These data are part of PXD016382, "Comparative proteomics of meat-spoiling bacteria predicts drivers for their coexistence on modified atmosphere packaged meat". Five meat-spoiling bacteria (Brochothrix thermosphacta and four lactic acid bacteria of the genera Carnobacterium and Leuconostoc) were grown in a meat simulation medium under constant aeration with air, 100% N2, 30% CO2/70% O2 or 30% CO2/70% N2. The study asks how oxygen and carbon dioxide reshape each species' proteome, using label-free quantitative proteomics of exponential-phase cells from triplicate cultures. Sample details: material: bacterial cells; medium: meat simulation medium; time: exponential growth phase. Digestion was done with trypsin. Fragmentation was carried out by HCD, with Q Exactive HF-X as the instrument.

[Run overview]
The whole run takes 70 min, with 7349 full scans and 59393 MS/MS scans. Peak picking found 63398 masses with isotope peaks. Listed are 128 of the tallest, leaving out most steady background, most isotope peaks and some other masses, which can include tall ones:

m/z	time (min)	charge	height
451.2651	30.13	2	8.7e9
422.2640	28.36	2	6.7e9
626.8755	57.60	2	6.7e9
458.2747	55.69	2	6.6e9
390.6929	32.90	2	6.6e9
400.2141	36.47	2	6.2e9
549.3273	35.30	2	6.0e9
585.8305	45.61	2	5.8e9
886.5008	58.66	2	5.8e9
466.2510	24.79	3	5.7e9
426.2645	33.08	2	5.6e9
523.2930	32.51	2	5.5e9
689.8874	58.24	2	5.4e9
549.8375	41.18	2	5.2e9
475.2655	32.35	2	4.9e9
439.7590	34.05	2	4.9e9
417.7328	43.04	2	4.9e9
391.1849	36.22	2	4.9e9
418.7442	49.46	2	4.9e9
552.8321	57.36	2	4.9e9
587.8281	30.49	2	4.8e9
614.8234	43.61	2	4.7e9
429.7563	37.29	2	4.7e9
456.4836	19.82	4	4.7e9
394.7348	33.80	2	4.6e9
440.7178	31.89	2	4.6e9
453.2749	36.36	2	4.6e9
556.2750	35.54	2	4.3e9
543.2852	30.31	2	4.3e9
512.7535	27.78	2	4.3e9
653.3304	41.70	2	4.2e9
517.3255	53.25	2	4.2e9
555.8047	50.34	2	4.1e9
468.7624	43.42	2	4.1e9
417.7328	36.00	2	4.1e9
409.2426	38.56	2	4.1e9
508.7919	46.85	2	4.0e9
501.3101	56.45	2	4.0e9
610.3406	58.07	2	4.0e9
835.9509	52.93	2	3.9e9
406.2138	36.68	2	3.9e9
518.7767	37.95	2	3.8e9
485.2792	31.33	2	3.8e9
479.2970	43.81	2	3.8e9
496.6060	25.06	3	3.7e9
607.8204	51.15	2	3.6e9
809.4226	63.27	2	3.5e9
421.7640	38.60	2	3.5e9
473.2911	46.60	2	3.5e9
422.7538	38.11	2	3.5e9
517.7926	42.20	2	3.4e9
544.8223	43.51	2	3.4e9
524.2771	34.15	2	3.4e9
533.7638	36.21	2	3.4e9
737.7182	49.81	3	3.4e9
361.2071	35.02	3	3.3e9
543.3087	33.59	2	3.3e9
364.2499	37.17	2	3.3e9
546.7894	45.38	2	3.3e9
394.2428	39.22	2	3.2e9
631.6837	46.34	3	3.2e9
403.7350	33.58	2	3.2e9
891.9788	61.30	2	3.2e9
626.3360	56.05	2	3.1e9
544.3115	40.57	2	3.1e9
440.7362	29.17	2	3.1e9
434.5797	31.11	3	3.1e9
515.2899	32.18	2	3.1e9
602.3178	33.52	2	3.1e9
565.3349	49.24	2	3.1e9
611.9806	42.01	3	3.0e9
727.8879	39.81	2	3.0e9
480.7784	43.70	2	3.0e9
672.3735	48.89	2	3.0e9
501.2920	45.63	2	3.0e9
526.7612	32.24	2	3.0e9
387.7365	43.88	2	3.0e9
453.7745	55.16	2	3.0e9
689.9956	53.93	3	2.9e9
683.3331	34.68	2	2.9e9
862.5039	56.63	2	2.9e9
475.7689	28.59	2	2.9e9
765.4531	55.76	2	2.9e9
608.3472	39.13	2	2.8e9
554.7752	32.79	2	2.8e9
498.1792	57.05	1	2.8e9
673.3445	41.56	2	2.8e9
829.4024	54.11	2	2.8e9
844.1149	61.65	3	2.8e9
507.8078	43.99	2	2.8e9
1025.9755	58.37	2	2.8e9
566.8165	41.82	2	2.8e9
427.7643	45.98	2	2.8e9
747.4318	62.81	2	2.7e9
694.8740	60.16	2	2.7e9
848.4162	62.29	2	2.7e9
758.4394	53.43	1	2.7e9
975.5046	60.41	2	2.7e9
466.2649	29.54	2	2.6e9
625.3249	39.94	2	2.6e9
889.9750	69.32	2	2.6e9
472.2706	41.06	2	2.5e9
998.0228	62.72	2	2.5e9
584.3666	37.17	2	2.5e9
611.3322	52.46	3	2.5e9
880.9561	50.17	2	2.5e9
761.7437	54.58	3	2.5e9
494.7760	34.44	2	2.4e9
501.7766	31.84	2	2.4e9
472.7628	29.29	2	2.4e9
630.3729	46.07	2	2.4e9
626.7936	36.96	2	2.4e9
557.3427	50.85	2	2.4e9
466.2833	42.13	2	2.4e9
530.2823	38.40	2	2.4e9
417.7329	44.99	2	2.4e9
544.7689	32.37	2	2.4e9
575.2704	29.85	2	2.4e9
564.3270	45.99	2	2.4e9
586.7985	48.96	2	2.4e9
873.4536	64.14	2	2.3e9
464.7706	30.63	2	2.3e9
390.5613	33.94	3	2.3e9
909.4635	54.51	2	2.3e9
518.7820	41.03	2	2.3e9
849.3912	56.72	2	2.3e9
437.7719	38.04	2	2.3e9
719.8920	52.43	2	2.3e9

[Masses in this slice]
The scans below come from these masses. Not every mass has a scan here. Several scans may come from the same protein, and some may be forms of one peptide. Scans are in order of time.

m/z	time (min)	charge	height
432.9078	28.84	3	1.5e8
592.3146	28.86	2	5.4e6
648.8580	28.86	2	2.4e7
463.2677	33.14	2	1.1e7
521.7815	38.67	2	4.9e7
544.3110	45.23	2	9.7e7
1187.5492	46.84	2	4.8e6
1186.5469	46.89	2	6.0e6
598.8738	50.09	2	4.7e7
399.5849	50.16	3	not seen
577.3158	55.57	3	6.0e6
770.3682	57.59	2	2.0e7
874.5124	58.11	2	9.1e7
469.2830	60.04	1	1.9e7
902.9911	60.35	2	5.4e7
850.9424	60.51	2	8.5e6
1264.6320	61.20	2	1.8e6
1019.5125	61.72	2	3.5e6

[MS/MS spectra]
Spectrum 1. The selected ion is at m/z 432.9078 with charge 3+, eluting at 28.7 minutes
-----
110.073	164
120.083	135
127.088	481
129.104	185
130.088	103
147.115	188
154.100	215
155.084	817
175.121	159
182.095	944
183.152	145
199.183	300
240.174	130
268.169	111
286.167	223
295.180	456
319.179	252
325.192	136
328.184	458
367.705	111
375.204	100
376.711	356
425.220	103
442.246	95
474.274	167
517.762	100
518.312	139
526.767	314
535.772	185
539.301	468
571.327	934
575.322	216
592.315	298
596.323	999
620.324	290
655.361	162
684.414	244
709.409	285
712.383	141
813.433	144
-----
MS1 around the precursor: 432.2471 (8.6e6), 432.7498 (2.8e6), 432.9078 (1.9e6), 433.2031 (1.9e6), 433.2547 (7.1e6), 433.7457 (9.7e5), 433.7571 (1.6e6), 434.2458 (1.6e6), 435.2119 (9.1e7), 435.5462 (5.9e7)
Sequences that fit:
* ILEQTHTVAER (confidence 99%)
Source protein: Elongation factor 4 (lepA, A0ABM9V0F5)
Peaks accounted for:
110.07  imm. H
175.12  y1
199.18  a2
375.20  y3
474.27  y4
526.77  y9-H2O++
535.77  y9++
575.32  y5
592.32  y10++
712.38  y6
813.43  y7

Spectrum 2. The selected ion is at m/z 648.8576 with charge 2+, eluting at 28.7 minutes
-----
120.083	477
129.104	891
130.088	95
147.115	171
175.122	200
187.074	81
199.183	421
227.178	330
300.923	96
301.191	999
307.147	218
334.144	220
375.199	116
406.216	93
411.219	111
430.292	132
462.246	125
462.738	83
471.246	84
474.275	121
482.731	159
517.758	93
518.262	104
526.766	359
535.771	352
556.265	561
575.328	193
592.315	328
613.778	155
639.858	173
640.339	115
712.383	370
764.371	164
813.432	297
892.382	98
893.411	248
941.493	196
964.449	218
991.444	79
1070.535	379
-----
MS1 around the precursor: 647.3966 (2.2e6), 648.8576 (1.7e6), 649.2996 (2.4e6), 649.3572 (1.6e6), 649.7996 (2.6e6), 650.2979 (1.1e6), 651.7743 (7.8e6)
The same neutral mass as scan 1, at another charge and at about the same time. The peaks in common include scan 1's y1, y3, y4, y5, y6, y7, y9++ and y10++.
Sequences that fit:
* ILEQTHTVAER (confidence 99%)
Source protein: Elongation factor 4 (lepA, A0ABM9V0F5)
Peaks accounted for:
175.12  y1
199.18  a2
227.18  b2
375.20  y3
462.25  y8-H2O++
462.74  y8-NH3++
471.25  y8++
474.28  y4
526.77  y9-H2O++
535.77  y9++
575.33  y5
592.32  y10++
639.86  precursor-H2O++
640.34  precursor-NH3++
712.38  y6
813.43  y7
941.49  y8
1070.54  y9

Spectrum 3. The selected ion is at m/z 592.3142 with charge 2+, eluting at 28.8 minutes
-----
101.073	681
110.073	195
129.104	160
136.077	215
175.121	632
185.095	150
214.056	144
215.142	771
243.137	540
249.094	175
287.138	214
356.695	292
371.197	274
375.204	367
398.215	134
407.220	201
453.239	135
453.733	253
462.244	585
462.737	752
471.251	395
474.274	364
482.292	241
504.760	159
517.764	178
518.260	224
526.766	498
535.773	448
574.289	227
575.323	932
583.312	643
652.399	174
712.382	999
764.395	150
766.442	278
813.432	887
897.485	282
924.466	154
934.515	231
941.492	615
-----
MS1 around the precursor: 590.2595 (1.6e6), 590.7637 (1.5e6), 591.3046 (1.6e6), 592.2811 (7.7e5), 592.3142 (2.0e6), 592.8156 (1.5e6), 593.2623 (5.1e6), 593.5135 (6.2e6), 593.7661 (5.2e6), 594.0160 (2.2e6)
Compared with scan 2, this peptide measures about 113.09 Da lighter. The two peak together, so the shorter may have broken off the longer in the ion source. Shared peaks include that scan's y3, y4, y5, y6, y7, y8, y8++ and y9++.
Sequences that fit:
* LEQTHTVAER (confidence 99%)
Source protein: Elongation factor 4 (lepA, A0ABM9V0F5)
Peaks accounted for:
101.07  imm. Q
110.07  imm. H
175.12  y1
215.14  a2
243.14  b2
287.14  y2-NH3
356.70  y6++
371.20  b3
375.20  y3
398.22  y7-H2O++
407.22  y7++
462.24  y8-H2O++
462.74  y8-NH3++
471.25  y8++
474.27  y4
526.77  y9-H2O++
535.77  y9++
575.32  y5
583.31  precursor-H2O++
712.38  y6
813.43  y7
924.47  y8-NH3
941.49  y8

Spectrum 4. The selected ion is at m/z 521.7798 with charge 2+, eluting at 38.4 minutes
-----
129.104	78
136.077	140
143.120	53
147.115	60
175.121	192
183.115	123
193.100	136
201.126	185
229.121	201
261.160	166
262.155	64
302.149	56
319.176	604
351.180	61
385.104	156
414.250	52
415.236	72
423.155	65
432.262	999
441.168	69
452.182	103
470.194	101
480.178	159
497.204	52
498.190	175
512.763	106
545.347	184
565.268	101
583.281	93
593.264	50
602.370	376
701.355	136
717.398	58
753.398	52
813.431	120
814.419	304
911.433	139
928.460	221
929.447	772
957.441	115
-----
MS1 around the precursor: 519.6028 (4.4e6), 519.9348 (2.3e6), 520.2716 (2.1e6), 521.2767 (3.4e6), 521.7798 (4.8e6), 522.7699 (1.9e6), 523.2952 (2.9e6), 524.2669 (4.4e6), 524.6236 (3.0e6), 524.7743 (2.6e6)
Sequences that fit:
* IDLPAADAEK (confidence 90%)
Source protein: Elongation factor 4 (lepA, A0ABM9V0F5)
Peaks accounted for:
129.10  y1-H2O
147.12  y1
201.13  a2
229.12  b2
351.18  y7++
701.36  y7

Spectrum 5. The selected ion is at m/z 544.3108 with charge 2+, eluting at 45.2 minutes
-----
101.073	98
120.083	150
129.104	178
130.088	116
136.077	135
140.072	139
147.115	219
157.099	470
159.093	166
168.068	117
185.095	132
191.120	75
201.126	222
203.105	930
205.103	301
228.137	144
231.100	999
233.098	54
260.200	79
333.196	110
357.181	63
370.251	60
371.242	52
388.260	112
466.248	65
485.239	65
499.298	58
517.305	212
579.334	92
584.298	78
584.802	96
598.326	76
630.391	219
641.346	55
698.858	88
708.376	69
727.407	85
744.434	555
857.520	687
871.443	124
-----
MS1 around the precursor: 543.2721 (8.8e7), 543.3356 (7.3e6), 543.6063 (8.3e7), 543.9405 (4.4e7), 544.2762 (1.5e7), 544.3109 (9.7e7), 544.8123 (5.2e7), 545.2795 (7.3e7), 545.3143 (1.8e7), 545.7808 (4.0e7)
Sequences that fit:
* TEINLEQLK (confidence 99%)
Source protein: Elongation factor 4 (lepA, A0ABM9V0F5)
Peaks accounted for:
101.07  imm. Q
129.10  y1-H2O
130.09  y1-NH3
147.12  y1
203.11  a2
228.14  internal-IN
231.10  b2
260.20  y2
357.18  internal-EIN
370.25  y3-H2O
388.26  y3
485.24  internal-NLEQ
499.30  y4-H2O
517.31  y4
630.39  y5
727.41  y6-NH3
744.43  y6
857.52  y7

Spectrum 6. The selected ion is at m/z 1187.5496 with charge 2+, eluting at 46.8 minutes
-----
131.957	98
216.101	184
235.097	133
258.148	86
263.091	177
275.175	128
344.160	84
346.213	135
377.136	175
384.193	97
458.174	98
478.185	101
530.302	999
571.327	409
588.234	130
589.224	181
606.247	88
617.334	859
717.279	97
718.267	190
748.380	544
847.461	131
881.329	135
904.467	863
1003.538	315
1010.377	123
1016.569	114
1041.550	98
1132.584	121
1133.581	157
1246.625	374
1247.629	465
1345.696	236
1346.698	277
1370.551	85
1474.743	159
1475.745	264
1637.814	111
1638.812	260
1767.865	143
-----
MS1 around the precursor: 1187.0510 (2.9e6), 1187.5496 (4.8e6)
Sequences that fit:
* MMNTGAEYEVNEVGVMSPSAQK selected as M+2 (confidence 99%)
Source protein: Elongation factor 4 (lepA, A0ABM9V0F5)
Peaks accounted for:
216.10  internal-NT
235.10  a2
258.15  y2-NH3
263.09  b2
275.18  y2
344.16  internal-NTGA
346.21  y3
377.14  b3
384.19  internal-PSAQ
478.19  b4
530.30  y5
588.23  b6-H2O
589.22  b6-NH3
606.25  b6
617.33  y6
717.28  b7-H2O
718.27  b7-NH3
748.38  y7
881.33  b8-NH3
904.47  y9
1003.54  y10
1010.38  b9-NH3
1132.58  y11
1133.58  y11 iso1
1246.63  y12
1247.63  y12 iso1
1345.70  y13
1346.70  y13 iso1
1474.74  y14
1475.75  y14 iso1
1637.81  y15
1638.81  y15 iso1

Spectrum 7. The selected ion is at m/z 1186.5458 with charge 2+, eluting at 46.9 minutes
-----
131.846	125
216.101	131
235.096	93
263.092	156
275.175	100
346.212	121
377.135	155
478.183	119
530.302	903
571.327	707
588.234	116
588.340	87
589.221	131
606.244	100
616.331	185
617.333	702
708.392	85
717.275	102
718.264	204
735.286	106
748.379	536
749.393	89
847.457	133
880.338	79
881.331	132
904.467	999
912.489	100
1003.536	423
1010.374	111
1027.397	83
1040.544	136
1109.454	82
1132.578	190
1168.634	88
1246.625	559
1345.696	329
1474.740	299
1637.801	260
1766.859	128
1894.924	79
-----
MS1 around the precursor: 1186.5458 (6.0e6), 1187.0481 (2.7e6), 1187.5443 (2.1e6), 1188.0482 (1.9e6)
Sequences that fit:
* MMNTGAEYEVNEVGVMSPSAQK (confidence 99%)
Source protein: Elongation factor 4 (lepA, A0ABM9V0F5)
Peaks accounted for:
216.10  internal-NT
235.10  a2
263.09  b2
275.18  y2
346.21  y3
377.14  b3
478.18  b4
530.30  y5
588.23  b6-H2O
589.22  b6-NH3
606.24  b6
617.33  y6
717.28  b7-H2O
718.26  b7-NH3
735.29  b7
748.38  y7
880.34  b8-H2O
881.33  b8-NH3
904.47  y9
1003.54  y10
1010.37  b9-NH3
1027.40  b9
1132.58  y11
1246.63  y12
1345.70  y13
1474.74  y14
1637.80  y15
1766.86  y16
1894.92  y18

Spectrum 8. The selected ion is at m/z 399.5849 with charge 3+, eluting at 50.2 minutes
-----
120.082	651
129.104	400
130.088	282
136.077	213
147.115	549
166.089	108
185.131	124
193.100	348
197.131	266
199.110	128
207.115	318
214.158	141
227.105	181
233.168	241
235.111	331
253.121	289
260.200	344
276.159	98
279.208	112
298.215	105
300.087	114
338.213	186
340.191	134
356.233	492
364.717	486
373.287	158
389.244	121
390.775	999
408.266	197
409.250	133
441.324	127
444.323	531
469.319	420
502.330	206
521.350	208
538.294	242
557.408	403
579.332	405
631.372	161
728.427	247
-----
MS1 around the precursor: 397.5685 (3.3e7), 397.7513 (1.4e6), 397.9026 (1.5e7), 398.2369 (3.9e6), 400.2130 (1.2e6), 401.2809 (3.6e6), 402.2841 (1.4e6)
Sequences that fit:
* KGIGIPELLEK (confidence 99%)
Source protein: Elongation factor 4 (lepA, A0ABM9V0F5)
Peaks accounted for:
129.10  y1-H2O
130.09  y1-NH3
147.12  y1
276.16  y2
340.19  internal-IPE
356.23  b4
364.72  y6++
389.24  y3
441.32  a5
469.32  b5
502.33  y4
631.37  y5
728.43  y6

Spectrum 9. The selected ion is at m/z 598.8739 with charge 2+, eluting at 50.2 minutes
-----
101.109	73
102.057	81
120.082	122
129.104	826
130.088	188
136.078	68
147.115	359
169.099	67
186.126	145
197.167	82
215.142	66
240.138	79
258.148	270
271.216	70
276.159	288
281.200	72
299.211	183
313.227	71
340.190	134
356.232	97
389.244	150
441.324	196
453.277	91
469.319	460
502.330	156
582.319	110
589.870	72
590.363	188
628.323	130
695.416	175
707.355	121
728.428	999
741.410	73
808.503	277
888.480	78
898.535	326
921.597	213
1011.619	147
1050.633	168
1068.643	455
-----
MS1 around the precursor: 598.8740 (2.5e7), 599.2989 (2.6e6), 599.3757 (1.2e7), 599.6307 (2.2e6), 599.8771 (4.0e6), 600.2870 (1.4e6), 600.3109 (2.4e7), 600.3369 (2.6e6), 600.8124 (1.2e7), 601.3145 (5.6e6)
Same neutral mass as scan 8, at another charge and at about the same time. Recurring here: scan 8's b4, b5, y1, y2, y3, y4 and y6.
Sequences that fit:
* KGIGIPELLEK (confidence 99%)
Source protein: Elongation factor 4 (lepA, A0ABM9V0F5)
Peaks accounted for:
101.11  a1
102.06  imm. E
129.10  y1-H2O
130.09  y1-NH3
147.12  y1
169.10  b2-NH3
186.13  b2
258.15  y2-H2O
271.22  a3
276.16  y2
281.20  b3-H2O
299.21  b3
340.19  internal-IPE
356.23  b4
389.24  y3
441.32  a5
453.28  internal-IPEL
469.32  b5
502.33  y4
582.32  internal-PELLE
589.87  precursor-H2O++
590.36  precursor-NH3++
695.42  b7
728.43  y6
808.50  b8
898.54  y8
921.60  b9
1011.62  y9
1050.63  b10
1068.64  y10

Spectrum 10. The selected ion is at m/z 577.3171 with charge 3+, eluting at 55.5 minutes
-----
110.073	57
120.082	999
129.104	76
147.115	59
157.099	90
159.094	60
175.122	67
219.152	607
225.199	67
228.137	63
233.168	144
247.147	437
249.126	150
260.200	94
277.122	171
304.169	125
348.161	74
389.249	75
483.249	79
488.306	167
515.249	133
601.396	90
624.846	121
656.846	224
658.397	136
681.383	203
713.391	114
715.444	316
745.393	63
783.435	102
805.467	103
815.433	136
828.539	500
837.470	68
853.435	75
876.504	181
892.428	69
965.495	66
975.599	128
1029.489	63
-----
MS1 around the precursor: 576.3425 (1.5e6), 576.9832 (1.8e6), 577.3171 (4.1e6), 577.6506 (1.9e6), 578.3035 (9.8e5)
Sequences that fit:
* VGFLGLLHM[+15.9949]DVVQER selected as M+1 (confidence 99%)
Source protein: Elongation factor 4 (lepA, A0ABM9V0F5)
Peaks accounted for:
110.07  imm. H
120.08  imm. F
129.10  a2
157.10  b2
175.12  y1
304.17  b3
483.25  y8-CH4SO++
515.25  y8++
624.85  y11-CH4SO++
656.85  y11++
713.39  b13++
745.39  y6
783.44  y14-CH4SO++
815.43  y14++
892.43  y7
965.50  y8-CH4SO
1029.49  y8

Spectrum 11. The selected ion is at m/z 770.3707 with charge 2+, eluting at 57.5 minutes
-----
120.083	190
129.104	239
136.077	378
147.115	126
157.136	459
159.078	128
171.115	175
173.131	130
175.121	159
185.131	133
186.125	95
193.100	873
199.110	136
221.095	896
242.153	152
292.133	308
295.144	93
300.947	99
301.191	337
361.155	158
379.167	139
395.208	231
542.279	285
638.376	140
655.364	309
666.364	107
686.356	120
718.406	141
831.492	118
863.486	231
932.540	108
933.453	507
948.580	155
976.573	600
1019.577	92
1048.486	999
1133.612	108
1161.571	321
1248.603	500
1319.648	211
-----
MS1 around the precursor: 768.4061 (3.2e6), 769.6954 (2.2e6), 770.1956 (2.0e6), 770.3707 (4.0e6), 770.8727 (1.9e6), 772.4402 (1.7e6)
Sequences that fit:
* GYASLDYDIFGYR (confidence 98%)
Source protein: Elongation factor 4 (lepA, A0ABM9V0F5)
Peaks accounted for:
120.08  imm. F
136.08  imm. Y
159.08  internal-AS
175.12  y1
193.10  a2
221.10  b2
292.13  b3
361.16  b4-H2O
379.17  b4
395.21  y3
542.28  y4
655.36  y5
933.45  y7
1048.49  y8
1161.57  y9
1248.60  y10
1319.65  y11

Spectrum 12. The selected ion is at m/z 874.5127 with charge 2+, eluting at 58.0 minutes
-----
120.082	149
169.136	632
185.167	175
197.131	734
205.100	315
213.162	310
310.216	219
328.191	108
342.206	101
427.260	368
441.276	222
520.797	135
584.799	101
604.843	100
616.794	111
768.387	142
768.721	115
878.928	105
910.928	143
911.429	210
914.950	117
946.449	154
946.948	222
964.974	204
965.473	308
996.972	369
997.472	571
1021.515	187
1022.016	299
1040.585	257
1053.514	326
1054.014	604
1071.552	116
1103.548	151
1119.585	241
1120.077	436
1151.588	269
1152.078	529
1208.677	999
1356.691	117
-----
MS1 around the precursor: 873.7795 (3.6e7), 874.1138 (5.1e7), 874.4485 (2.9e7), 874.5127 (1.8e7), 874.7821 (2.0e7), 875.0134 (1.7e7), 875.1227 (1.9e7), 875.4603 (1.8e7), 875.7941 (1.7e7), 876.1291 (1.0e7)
Sequences that fit:
* IVVDLPAPTGDLTAPLR (confidence 90%)
Source protein: a variant or close relative of Elongation factor 4 (lepA, A0ABM9V0F5)
Peaks accounted for:
185.17  a2
213.16  b2
328.19  internal-VDL
427.26  b4
520.80  y10++
604.84  y12++
1040.59  y10
1208.68  y12

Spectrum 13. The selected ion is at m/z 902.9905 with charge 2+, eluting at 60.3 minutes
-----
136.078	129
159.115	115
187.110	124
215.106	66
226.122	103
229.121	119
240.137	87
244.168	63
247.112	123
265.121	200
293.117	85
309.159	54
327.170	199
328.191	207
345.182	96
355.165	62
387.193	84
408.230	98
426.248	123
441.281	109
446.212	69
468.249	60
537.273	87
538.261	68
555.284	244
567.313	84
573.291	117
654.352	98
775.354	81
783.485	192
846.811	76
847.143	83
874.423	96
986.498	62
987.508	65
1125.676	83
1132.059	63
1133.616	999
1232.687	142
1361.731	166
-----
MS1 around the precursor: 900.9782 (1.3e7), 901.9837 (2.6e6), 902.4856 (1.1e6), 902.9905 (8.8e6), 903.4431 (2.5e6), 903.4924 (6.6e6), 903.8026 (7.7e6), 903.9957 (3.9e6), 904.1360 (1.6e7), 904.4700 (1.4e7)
Sequences that fit:
* SVGTVEVPQEAFMAVLK (confidence 90%)
Source protein: Elongation factor 4 (lepA, A0ABM9V0F5)
Peaks accounted for:
159.12  a2
187.11  b2
226.12  b3-H2O
229.12  internal-VE
327.17  b4-H2O
328.19  internal-VEV
345.18  b4
355.17  internal-PQE
387.19  internal-GTVE
555.28  b6-H2O
567.31  y10++
573.29  b6
654.35  b7-H2O
1133.62  y10
1232.69  y11
1361.73  y12

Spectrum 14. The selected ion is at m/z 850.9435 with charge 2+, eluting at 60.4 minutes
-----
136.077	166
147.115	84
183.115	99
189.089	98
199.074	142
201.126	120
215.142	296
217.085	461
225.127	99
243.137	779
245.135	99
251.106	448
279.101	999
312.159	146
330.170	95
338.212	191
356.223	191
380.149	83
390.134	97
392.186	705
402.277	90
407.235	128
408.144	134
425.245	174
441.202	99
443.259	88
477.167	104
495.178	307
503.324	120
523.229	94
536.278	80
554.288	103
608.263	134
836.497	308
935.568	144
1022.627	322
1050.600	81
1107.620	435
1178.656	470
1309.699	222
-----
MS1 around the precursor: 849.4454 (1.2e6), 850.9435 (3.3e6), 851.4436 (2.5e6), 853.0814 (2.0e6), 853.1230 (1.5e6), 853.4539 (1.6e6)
Sequences that fit:
* DYLMAGDVGYLTAAIK (confidence 99%)
Source protein: Elongation factor 4 (lepA, A0ABM9V0F5)
Peaks accounted for:
136.08  imm. Y
147.12  y1
215.14  internal-LT
245.14  internal-LM
251.11  a2
279.10  b2
392.19  b3
402.28  y4
503.32  y5
523.23  b4
836.50  y8
935.57  y9
1050.60  y10
1107.62  y11
1178.66  y12
1309.70  y13

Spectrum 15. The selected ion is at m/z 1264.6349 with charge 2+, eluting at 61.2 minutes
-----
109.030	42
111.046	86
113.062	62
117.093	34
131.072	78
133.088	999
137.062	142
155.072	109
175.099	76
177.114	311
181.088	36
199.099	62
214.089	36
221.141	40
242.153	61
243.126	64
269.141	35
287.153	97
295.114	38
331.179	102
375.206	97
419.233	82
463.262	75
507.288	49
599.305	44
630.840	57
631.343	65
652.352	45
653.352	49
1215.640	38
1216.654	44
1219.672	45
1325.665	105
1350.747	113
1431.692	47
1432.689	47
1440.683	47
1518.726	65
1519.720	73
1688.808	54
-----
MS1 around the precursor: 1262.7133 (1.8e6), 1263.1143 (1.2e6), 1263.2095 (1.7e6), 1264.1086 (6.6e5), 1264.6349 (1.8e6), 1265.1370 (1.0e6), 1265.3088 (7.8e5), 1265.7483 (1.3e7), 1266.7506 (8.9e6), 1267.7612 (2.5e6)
Sequences that fit:
* LQLN[+0.9840]DAALTFDPETSQALGFGYR (confidence 50%)
* other (confidence 50%)
Source protein: Elongation factor 4 (lepA, A0ABM9V0F5), if the peptide is right
Peaks accounted for:
242.15  b2
599.31  y5
1325.67  y12
1440.68  y13
1688.81  y15

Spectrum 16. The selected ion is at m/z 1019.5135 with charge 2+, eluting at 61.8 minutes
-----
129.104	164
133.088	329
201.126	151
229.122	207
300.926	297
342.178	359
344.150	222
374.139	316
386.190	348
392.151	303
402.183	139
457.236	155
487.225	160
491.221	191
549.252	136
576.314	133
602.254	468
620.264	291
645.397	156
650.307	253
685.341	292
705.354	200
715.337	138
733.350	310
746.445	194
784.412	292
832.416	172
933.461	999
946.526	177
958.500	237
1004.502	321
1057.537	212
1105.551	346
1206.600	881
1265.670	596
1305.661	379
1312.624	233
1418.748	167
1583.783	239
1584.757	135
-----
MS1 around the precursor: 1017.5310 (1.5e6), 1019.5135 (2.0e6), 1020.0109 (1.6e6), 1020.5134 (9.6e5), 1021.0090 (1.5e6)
Sequences that fit:
* EFDLDLVTTAPSVTYHVM (confidence 99%)
Source protein: Elongation factor 4 (lepA, A0ABM9V0F5)
Peaks accounted for:
201.13  internal-VT
229.12  internal-DL
344.15  internal-DLD
374.14  b3-H2O
386.19  y3
392.15  b3
402.18  internal-TYH
457.24  internal-DLDL
487.23  b4-H2O
491.22  internal-FDLD
549.25  y4
602.25  b5-H2O
620.26  b5
650.31  y5
685.34  internal-PSVTYH
705.35  a6
715.34  b6-H2O
733.35  b6
832.42  b7
933.46  b8
1004.50  y9
1105.55  b10
1206.60  y11
1305.66  y12
1418.75  y13

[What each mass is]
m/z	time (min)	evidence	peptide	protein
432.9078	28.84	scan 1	ILEQTHTVAER	lepA
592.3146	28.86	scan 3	LEQTHTVAER	lepA
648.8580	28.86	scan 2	ILEQTHTVAER	lepA
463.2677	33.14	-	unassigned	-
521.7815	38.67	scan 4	IDLPAADAEK	lepA
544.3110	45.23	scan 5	TEINLEQLK	lepA
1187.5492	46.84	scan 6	MMNTGAEYEVNEVGVMSPSAQK selected as M+2	lepA
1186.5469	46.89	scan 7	MMNTGAEYEVNEVGVMSPSAQK	lepA
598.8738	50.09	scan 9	KGIGIPELLEK	lepA
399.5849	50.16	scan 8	KGIGIPELLEK	lepA
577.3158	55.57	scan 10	VGFLGLLHM[+15.9949]DVVQER selected as M+1	lepA
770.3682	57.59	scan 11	GYASLDYDIFGYR	lepA
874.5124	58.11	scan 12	IVVDLPAPTGDLTAPLR	a variant or close relative of lepA
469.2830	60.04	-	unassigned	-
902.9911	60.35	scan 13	SVGTVEVPQEAFMAVLK	lepA
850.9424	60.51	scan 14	DYLMAGDVGYLTAAIK	lepA
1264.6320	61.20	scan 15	LQLN[+0.9840]DAALTFDPETSQALGFGYR (only a guess)	lepA, if the peptide is right
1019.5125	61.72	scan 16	EFDLDLVTTAPSVTYHVM	lepA

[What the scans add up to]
- Scans 1, 2, 3, 4, 5, 6, 7, 8, 9, 10, 11, 12, 13, 14 and 16: 12 peptides of Elongation factor 4 (lepA, A0ABM9V0F5) or of its close relatives. Scan 15 may belong here too.